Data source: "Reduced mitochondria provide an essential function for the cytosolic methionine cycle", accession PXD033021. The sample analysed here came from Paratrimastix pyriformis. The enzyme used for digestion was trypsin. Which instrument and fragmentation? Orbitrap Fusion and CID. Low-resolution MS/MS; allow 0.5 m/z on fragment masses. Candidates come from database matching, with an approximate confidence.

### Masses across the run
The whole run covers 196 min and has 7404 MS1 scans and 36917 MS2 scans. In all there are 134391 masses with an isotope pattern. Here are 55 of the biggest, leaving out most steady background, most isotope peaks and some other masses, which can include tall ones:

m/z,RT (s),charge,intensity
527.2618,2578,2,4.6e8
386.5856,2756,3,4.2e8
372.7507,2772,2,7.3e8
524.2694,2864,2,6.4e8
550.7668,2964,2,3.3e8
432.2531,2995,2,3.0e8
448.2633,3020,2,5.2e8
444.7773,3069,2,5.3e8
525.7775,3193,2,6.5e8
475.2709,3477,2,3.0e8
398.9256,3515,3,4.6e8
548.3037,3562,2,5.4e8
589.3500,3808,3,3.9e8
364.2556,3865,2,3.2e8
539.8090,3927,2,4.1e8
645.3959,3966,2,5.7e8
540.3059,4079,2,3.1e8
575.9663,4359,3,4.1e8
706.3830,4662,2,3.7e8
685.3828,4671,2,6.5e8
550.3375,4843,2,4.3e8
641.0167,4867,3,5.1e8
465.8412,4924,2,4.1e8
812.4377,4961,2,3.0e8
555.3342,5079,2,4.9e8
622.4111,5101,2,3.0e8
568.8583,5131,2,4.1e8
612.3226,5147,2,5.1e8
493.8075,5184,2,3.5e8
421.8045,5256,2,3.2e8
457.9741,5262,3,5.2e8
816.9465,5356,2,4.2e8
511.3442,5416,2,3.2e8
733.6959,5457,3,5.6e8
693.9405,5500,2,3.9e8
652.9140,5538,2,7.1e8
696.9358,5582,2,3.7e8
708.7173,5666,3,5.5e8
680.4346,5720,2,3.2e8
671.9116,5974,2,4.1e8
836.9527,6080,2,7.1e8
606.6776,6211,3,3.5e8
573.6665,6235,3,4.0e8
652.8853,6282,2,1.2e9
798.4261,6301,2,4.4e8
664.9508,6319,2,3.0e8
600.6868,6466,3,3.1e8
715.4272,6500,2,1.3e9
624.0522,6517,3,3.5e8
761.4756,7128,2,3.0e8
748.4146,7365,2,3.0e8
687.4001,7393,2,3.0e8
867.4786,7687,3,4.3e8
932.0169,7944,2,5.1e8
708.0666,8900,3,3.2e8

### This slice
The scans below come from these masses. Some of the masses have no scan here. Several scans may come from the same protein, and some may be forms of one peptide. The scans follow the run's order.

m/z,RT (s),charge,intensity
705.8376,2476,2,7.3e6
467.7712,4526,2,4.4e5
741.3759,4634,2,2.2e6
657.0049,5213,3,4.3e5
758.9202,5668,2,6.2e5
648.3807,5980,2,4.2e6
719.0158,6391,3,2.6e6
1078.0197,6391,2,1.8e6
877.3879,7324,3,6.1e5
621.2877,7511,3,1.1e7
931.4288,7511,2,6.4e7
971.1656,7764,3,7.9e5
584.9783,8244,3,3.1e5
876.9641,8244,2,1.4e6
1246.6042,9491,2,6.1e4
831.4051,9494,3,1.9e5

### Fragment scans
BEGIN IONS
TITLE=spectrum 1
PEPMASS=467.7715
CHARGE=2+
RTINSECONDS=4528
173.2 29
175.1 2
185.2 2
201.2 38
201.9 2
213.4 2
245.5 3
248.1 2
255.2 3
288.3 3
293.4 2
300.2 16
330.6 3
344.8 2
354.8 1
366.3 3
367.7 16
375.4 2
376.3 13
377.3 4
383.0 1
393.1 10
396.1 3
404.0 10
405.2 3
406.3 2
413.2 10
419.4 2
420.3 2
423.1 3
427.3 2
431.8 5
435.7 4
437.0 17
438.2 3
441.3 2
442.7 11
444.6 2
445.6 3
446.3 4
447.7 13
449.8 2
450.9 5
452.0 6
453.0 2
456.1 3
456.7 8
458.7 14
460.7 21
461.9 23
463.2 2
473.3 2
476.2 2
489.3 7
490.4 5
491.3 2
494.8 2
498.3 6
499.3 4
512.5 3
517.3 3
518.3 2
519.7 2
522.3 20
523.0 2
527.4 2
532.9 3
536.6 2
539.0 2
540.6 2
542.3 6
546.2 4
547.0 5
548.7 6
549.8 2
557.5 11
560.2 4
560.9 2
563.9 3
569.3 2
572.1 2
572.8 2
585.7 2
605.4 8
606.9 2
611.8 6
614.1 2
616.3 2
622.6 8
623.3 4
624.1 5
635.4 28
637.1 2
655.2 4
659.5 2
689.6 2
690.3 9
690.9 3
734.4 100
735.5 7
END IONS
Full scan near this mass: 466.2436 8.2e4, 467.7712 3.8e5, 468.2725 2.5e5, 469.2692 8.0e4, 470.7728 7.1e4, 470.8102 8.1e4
Proposed peptide: TVVIEFAR, 98%
Marked peaks: 173.2 (a2); 175.1 (y1); 201.2 (b2); 300.2 (b3); 367.7 (y6^2+); 393.1 (y3); 413.2 (b4); 458.7 (p-H2O^2+); 522.3 (y4); 542.3 (b5); 635.4 (y5); 734.4 (y6); 735.5 (y6 isotope)

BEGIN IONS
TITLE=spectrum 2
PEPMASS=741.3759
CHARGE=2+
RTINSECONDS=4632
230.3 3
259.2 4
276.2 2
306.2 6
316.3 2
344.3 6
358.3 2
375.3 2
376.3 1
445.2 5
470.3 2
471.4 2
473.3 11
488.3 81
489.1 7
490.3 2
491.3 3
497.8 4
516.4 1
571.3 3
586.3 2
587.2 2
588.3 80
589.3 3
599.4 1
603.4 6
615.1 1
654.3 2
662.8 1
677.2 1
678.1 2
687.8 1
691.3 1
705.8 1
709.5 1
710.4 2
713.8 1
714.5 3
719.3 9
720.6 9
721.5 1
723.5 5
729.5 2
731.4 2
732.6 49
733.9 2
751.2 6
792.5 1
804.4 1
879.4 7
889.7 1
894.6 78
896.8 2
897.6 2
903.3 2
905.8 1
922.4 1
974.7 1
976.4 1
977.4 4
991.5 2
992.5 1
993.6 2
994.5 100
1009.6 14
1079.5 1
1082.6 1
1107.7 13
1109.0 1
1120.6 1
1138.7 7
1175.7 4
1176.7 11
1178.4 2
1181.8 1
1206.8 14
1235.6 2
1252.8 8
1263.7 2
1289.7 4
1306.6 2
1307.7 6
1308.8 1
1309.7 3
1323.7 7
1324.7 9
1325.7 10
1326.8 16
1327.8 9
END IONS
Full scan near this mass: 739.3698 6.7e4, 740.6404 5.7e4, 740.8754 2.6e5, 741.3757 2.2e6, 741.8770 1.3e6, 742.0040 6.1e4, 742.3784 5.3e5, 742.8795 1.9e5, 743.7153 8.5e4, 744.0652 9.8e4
Proposed peptide: [+229.1629]-NEDYQDLVTR, 99%
Marked peaks: 259.2 (y2-NH3); 344.3 (b1); 375.3 (y3); 445.2 (a2); 470.3 (y4-H2O); 471.4 (y4-NH3); 473.3 (b2); 488.3 (y4); 489.1 (y4 isotope); 571.3 (b3-NH3); 586.3 (y5-NH3); 588.3 (b3); 589.3 (b3 isotope); 603.4 (y5); 714.5 (y6-NH3); 723.5 (a4); 731.4 (y6); 732.6 (p-H2O^2+); 751.2 (b4); 879.4 (b5); 894.6 (y7); 977.4 (b6-NH3); 994.5 (b6); 1009.6 (y8); 1107.7 (b7); 1138.7 (y9); 1206.8 (b8); 1289.7 (b9-H2O); 1307.7 (b9); 1308.8 (b9 isotope)

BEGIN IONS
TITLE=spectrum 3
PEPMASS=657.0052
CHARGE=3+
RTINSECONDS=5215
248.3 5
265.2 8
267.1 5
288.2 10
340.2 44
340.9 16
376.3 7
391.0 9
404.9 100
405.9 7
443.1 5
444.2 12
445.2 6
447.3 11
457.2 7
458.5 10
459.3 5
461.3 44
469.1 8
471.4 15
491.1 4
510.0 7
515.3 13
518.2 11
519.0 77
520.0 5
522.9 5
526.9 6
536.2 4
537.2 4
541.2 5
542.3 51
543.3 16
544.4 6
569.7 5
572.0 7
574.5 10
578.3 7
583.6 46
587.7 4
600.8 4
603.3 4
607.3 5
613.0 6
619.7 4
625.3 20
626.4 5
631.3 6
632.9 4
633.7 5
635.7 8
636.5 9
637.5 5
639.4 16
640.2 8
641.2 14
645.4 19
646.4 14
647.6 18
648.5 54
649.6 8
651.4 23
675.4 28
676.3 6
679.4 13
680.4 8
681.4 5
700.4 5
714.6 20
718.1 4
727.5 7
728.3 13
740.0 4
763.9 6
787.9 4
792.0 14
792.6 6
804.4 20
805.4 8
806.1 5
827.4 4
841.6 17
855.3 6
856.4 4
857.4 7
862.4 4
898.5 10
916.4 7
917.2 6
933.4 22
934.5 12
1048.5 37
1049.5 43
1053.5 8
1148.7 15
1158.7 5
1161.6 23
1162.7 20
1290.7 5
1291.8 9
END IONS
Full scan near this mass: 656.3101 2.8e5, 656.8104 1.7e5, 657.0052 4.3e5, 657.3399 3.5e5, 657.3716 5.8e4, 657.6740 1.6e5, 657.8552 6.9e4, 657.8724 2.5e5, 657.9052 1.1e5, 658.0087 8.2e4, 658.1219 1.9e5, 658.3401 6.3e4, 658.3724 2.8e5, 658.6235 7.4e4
Proposed peptide: [+229.1629]-AGLAHELDEEC[+57.0215]AGVIR, 99%
Marked peaks: 288.2 (y2); 340.2 (b5^2+ or b2-H2O); 404.9 (b6^2+); 444.2 (y4); 461.3 (b7^2+); 471.4 (b3); 515.3 (y5); 519.0 (b8^2+); 542.3 (b4); 543.3 (b4 isotope); 574.5 (b9-H2O^2+); 583.6 (b9^2+); 675.4 (y6); 676.3 (y6 isotope); 679.4 (b5); 714.6 (y12^2+); 728.3 (b11^2+); 792.0 (b13^2+); 804.4 (y7); 805.4 (y7 isotope); 841.6 (b14^2+); 916.4 (y8-NH3); 933.4 (y8); 934.5 (y8 isotope); 1048.5 (y9); 1161.6 (y10); 1162.7 (y10 isotope); 1290.7 (y11)

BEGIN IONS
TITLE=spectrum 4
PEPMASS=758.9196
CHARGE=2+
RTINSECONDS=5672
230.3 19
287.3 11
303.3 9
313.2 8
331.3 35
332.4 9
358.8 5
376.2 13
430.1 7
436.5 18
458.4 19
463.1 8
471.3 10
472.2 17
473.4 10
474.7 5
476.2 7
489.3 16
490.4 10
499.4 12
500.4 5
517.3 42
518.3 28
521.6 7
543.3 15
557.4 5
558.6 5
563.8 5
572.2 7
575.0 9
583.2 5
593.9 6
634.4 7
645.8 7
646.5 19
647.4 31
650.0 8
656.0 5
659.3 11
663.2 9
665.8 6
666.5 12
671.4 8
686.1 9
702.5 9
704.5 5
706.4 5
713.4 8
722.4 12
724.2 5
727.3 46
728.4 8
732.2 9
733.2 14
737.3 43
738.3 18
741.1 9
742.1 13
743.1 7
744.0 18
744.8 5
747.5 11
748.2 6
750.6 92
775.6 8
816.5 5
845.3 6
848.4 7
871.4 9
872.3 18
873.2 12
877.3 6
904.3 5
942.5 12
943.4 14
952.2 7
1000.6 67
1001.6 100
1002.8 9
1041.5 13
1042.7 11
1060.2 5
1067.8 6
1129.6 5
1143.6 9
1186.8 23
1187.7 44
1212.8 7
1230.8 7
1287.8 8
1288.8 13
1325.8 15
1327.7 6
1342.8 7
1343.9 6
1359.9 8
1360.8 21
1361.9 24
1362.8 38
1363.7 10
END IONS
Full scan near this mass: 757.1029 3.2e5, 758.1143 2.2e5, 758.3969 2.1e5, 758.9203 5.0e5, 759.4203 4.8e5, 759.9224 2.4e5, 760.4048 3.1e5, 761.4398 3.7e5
Proposed peptide: [+229.1629]-TWPQEAVTSIR, 99%
Marked peaks: 303.3 (a1); 331.3 (b1); 458.4 (y4-H2O); 489.3 (a2); 499.4 (b2-H2O); 500.4 (b2-H2O isotope); 517.3 (b2); 557.4 (y5-H2O); 593.9 (y10^2+); 646.5 (y6); 775.6 (y7); 942.5 (b6); 1000.6 (y9); 1041.5 (b7); 1186.8 (y10); 1212.8 (b9-NH3); 1325.8 (b10-NH3); 1342.8 (b10); 1343.9 (b10 isotope)

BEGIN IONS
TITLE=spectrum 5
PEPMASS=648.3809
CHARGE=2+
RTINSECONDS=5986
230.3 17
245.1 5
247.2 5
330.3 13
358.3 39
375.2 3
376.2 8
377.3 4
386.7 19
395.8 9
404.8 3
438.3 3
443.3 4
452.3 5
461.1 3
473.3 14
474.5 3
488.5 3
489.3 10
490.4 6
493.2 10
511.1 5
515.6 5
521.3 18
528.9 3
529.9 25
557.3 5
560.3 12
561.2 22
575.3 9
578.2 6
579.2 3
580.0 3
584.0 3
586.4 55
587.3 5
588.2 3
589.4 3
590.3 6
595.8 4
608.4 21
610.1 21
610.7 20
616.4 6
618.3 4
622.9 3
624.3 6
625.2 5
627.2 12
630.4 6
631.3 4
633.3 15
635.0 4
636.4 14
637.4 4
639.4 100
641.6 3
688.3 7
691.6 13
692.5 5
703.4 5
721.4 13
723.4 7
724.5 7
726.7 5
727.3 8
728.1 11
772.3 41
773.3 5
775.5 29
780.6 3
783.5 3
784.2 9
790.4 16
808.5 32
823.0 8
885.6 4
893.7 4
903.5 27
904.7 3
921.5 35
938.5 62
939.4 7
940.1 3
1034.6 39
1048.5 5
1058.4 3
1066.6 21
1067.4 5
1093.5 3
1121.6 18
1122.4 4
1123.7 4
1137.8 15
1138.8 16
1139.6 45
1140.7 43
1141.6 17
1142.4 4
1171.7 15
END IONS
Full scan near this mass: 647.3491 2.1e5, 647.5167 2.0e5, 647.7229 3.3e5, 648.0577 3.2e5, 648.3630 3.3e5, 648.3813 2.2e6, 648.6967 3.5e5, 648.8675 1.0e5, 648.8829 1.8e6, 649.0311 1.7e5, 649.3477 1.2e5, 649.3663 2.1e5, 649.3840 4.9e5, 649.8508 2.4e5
Proposed peptide: [+229.1629]-QYSLSLLSR, 99%
Marked peaks: 330.3 (a1); 358.3 (b1); 375.2 (y3); 493.2 (a2); 521.3 (b2); 557.3 (y5-H2O); 575.3 (y5); 590.3 (b3-H2O); 608.4 (b3); 639.4 (p-H2O^2+); 703.4 (b4-H2O); 721.4 (b4); 775.5 (y7); 790.4 (b5-H2O); 808.5 (b5); 903.5 (b6-H2O); 921.5 (b6); 938.5 (y8); 939.4 (y8 isotope); 1034.6 (b7); 1121.6 (b8); 1122.4 (b8 isotope)

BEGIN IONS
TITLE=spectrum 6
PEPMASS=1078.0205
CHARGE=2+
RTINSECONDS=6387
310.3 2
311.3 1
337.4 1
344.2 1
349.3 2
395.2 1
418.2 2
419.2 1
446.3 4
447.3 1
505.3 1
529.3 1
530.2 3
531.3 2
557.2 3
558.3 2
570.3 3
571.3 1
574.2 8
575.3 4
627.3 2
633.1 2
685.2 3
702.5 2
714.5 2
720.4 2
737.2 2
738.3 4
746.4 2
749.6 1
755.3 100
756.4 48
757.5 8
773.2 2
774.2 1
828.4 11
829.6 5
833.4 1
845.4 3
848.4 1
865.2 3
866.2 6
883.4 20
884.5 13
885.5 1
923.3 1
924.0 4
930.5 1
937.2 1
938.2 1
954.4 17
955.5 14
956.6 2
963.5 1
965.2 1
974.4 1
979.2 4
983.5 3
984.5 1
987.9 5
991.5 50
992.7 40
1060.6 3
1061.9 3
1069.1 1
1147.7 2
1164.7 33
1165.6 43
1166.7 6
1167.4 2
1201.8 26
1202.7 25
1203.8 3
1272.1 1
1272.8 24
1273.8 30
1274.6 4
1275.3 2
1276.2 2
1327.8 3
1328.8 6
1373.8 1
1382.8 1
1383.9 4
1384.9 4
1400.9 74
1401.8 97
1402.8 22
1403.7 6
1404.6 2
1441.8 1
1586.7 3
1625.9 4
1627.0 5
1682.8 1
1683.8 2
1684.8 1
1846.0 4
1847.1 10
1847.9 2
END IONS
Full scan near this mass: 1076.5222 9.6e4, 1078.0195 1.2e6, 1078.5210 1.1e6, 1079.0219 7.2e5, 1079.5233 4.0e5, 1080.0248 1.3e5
Proposed peptide: [+229.1629]-GGPEGSNYPIAQPQGYQY, 99%
Marked peaks: 530.2 (y4); 570.3 (b4); 571.3 (b4 isotope); 714.5 (b6); 738.3 (y6-NH3); 755.3 (y6); 756.4 (y6 isotope); 828.4 (b7); 829.6 (b7 isotope); 883.4 (y7); 884.5 (y7 isotope); 954.4 (y8); 991.5 (b8); 992.7 (b8 isotope); 1060.6 (a9); 1164.7 (y10); 1201.8 (b10); 1202.7 (b10 isotope); 1272.8 (b11); 1327.8 (y11); 1383.9 (b12-NH3); 1384.9 (b12-NH3 isotope); 1400.9 (b12); 1625.9 (b14); 1846.0 (b16)

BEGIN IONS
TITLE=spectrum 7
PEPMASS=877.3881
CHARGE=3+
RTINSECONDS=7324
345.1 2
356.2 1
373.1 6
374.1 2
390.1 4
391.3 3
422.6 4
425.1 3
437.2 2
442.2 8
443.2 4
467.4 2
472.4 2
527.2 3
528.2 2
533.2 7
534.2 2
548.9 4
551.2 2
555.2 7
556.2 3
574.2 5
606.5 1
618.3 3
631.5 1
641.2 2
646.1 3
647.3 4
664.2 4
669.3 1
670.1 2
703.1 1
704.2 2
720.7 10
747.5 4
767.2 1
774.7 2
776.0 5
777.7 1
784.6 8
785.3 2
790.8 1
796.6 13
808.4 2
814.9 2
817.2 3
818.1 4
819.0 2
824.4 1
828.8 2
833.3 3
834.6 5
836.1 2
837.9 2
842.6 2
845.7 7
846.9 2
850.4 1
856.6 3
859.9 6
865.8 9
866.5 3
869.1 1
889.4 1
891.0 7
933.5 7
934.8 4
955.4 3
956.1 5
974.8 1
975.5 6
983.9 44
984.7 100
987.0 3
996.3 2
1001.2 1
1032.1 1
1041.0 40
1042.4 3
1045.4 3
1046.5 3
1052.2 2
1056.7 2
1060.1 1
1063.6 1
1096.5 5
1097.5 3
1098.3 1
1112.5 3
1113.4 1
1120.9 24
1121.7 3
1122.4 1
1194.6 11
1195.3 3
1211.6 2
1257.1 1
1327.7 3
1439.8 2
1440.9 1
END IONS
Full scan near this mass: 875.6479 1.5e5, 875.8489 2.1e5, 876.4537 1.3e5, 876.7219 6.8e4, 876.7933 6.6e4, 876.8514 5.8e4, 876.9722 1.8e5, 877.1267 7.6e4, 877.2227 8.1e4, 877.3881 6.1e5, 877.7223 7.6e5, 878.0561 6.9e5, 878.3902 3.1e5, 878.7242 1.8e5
Proposed peptide: ENFC[+57.0215]IGENVQLDDYPYVHMMR, 99%
Marked peaks: 373.1 (b3-H2O); 374.1 (b3-H2O isotope); 533.2 (b4-H2O); 534.2 (b4-H2O isotope); 574.2 (y4); 647.3 (b5-NH3); 664.2 (b5); 704.2 (b6-NH3); 720.7 (y11^2+); 784.6 (y12^2+); 796.6 (y19^3+); 833.3 (b7-NH3); 891.0 (y14^2+); 933.5 (y7); 955.4 (y15^2+); 983.9 (y16^2+); 1041.0 (y17^2+); 1045.4 (b9-H2O); 1096.5 (y8); 1120.9 (y18^2+)

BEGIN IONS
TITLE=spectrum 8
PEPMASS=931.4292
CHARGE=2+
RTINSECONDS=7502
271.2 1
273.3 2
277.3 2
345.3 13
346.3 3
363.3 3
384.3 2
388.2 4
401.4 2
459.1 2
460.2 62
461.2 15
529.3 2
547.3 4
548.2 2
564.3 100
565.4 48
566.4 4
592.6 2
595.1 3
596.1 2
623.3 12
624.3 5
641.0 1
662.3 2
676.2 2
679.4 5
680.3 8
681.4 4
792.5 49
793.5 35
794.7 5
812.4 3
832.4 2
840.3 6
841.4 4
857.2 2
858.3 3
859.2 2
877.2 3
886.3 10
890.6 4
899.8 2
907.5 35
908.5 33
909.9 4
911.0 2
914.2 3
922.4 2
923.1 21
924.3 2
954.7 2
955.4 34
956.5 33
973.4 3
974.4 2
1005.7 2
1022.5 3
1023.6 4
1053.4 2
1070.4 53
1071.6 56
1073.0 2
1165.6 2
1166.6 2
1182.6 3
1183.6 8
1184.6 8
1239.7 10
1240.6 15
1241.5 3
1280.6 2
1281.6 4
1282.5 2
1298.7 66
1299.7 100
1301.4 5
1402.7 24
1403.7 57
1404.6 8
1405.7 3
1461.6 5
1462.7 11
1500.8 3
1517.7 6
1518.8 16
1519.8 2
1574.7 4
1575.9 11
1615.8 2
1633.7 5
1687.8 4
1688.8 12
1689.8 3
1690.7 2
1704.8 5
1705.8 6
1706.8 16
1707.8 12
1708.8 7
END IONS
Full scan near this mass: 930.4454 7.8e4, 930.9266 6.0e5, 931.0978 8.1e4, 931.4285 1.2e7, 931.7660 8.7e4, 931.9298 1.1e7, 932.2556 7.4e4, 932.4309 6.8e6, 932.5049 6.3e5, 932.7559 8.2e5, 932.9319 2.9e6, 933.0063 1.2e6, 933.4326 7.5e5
Proposed peptide: [+229.1629]-DDYGC[+57.0215]DDIDYLLR, 99%
Marked peaks: 345.3 (b1); 401.4 (y3); 460.2 (b2); 461.2 (b2 isotope); 547.3 (y4-NH3); 564.3 (y4); 565.4 (y4 isotope); 623.3 (b3); 624.3 (b3 isotope); 662.3 (b4-H2O); 679.4 (y5); 680.3 (b4); 681.4 (b4 isotope); 792.5 (y6); 812.4 (a5); 840.3 (b5); 841.4 (b5 isotope); 907.5 (y7); 955.4 (b6); 1022.5 (y8); 1070.4 (b7); 1182.6 (y9); 1183.6 (b8); 1239.7 (y10); 1298.7 (b9); 1402.7 (y11); 1461.6 (b10); 1517.7 (y12); 1574.7 (b11); 1687.8 (b12)

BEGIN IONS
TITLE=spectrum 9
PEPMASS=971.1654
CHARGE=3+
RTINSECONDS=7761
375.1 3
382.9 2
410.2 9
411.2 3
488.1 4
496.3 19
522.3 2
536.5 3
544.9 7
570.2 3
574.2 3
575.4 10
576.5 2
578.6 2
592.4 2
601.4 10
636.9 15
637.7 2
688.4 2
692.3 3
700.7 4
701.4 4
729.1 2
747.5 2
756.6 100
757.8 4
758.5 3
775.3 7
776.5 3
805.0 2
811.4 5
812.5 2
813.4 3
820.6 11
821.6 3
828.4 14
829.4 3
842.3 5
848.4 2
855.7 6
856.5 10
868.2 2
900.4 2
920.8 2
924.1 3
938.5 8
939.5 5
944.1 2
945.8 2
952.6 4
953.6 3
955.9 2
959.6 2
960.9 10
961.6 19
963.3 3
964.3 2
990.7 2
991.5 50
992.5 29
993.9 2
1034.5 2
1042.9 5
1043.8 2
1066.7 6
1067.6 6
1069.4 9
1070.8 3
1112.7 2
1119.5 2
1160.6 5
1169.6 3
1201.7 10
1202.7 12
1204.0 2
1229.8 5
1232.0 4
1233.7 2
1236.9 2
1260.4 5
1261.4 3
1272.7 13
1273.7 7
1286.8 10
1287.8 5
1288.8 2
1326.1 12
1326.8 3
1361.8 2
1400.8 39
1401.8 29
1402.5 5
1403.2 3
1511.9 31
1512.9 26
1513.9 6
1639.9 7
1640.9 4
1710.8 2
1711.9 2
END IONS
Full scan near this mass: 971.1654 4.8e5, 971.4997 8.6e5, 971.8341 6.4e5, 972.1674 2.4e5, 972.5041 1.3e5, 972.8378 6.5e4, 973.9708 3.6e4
Compared with scan 6, this peptide measures about 756.45 Da heavier. The peaks in common include scan 6's b7, b8, b10, b11 and b12. Moved by the same mass: that scan's y4 to 1286.8 (y11 here), y6 to 1511.9 (y13 here), y7 to 1639.9 (y14 here).
Proposed peptide: [+229.1629]-GGPEGSNYPIAQPQGYQYSLSLLSR, 99%
Marked peaks: 496.3 (b8^2+); 575.4 (y5); 576.5 (y5 isotope); 601.4 (b10^2+); 636.9 (b11^2+); 756.6 (y13^2+); 758.5 (y7-NH3); 820.6 (y14^2+); 828.4 (b7); 829.4 (b7 isotope); 938.5 (y8); 939.5 (y8 isotope); 960.9 (y17^2+); 991.5 (b8); 992.5 (b8 isotope); 1066.7 (y9); 1069.4 (b18^2+); 1112.7 (b19^2+); 1201.7 (b10); 1229.8 (y10); 1272.7 (b11); 1273.7 (b11 isotope); 1286.8 (y11); 1287.8 (y11 isotope); 1326.1 (b23^2+); 1400.8 (b12); 1401.8 (b12 isotope); 1511.9 (y13); 1512.9 (y13 isotope); 1639.9 (y14); 1640.9 (y14 isotope)

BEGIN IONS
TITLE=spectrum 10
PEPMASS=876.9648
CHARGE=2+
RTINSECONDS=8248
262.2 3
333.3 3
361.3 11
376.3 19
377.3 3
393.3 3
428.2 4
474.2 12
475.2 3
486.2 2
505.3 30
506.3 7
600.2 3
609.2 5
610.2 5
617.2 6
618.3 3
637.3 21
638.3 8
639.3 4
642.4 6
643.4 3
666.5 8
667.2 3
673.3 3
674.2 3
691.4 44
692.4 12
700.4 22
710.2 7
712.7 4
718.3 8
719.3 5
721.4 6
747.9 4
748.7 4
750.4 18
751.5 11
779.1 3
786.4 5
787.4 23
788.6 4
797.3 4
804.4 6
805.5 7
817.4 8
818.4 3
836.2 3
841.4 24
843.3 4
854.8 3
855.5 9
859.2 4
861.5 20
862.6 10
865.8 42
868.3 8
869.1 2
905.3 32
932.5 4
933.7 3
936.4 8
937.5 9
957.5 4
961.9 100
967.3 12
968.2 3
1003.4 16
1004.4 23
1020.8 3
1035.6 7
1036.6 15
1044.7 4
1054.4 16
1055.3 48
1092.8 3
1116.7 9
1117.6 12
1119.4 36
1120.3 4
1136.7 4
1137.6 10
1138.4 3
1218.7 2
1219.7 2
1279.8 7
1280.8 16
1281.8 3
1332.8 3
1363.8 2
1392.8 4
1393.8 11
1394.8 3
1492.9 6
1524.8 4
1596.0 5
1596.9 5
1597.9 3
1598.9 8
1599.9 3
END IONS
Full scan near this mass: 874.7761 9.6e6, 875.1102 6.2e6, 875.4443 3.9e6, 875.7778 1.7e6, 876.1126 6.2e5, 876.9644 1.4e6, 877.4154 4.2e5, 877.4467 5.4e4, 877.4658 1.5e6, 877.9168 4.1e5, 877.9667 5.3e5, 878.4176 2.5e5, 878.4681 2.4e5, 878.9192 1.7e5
Proposed peptide: [+229.1629]-MLYIWVTPEESR, 90%
Marked peaks: 262.2 (y2); 333.3 (a1); 361.3 (b1); 474.2 (b2); 475.2 (b2 isotope); 600.2 (y5-NH3); 609.2 (a3); 617.2 (y5); 637.3 (b3); 638.3 (b3 isotope); 718.3 (y6); 750.4 (b4); 751.5 (b4 isotope); 817.4 (y7); 818.4 (y7 isotope); 936.4 (b5); 1003.4 (y8); 1035.6 (b6); 1116.7 (y9); 1136.7 (b7)

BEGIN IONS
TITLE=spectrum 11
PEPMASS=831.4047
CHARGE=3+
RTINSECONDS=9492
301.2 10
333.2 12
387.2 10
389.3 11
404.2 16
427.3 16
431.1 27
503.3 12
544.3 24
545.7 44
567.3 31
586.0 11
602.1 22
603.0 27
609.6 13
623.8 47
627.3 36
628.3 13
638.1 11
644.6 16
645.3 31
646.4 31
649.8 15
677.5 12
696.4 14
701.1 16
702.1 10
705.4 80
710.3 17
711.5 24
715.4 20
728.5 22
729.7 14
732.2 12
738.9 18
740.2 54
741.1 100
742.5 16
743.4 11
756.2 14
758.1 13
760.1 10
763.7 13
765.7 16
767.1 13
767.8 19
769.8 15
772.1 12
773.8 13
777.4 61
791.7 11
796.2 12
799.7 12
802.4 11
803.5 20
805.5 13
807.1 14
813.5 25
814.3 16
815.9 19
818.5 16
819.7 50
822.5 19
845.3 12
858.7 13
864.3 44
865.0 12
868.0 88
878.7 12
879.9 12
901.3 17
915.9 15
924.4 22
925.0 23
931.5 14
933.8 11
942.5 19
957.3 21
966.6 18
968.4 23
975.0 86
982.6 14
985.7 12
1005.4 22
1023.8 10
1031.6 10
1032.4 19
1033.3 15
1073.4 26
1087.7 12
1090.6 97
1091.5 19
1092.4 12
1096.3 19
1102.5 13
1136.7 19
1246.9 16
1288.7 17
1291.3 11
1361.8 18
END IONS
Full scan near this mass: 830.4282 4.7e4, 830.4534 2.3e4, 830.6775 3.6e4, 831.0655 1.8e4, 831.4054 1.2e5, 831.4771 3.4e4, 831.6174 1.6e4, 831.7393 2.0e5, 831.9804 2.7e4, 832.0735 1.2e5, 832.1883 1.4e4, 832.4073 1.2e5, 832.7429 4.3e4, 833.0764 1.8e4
Proposed peptide: [+42.0106]-MQELTLSDLQSNPESPLYAASR, 99%
Marked peaks: 333.2 (y3); 387.2 (y4-NH3); 404.2 (y4); 431.1 (b3); 544.3 (b4); 545.7 (y10^2+); 567.3 (y5); 603.0 (y11^2+); 627.3 (b5-H2O); 628.3 (b5-H2O isotope); 645.3 (b5); 710.3 (y13^2+); 767.1 (y14^2+); 777.4 (y7); 845.3 (b7); 858.7 (b15^2+); 864.3 (y8); 868.0 (y16^2+); 924.4 (y17^2+); 975.0 (y18^2+); 1031.6 (y19^2+); 1073.4 (b9); 1090.6 (y10); 1091.5 (y10 isotope); 1096.3 (y20^2+); 1288.7 (b11)

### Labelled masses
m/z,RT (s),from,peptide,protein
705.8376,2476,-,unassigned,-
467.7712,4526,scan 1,TVVIEFAR,Uncharacterized protein (A0ABQ8UF94)
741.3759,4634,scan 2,[+229.1629]-NEDYQDLVTR,Uncharacterized protein (A0ABQ8UF94)
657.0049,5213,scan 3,[+229.1629]-AGLAHELDEEC[+57.0215]AGVIR,Uncharacterized protein (A0ABQ8UF94)
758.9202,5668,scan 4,[+229.1629]-TWPQEAVTSIR,Uncharacterized protein (A0ABQ8UF94)
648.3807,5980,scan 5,[+229.1629]-QYSLSLLSR,Uncharacterized protein (A0ABQ8UF94)
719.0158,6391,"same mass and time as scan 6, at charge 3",[+229.1629]-GGPEGSNYPIAQPQGYQY,Uncharacterized protein (A0ABQ8UF94)
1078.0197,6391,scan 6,[+229.1629]-GGPEGSNYPIAQPQGYQY,Uncharacterized protein (A0ABQ8UF94)
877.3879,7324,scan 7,ENFC[+57.0215]IGENVQLDDYPYVHMMR,Uncharacterized protein (A0ABQ8UF94)
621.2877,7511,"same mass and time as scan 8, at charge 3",[+229.1629]-DDYGC[+57.0215]DDIDYLLR,Uncharacterized protein (A0ABQ8UF94)
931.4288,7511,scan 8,[+229.1629]-DDYGC[+57.0215]DDIDYLLR,Uncharacterized protein (A0ABQ8UF94)
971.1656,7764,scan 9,[+229.1629]-GGPEGSNYPIAQPQGYQYSLSLLSR,Uncharacterized protein (A0ABQ8UF94)
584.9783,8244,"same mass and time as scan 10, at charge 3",[+229.1629]-MLYIWVTPEESR,Uncharacterized protein (A0ABQ8UF94)
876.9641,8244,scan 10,[+229.1629]-MLYIWVTPEESR,Uncharacterized protein (A0ABQ8UF94)
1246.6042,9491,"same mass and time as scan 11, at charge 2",[+42.0106]-MQELTLSDLQSNPESPLYAASR,RNA helicase (A0ABQ8UBL3)
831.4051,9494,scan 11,[+42.0106]-MQELTLSDLQSNPESPLYAASR,RNA helicase (A0ABQ8UBL3)

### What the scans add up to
- Scans 1, 2, 3, 4, 5, 6, 7, 8, 9 and 10: 10 peptides of Uncharacterized protein (PAPYR_6440, A0ABQ8UF94). These scans cover residues 37-57, 94-103, 141-156, 170-202, 210-221, 248-260 and 301-311 of its 332 residues.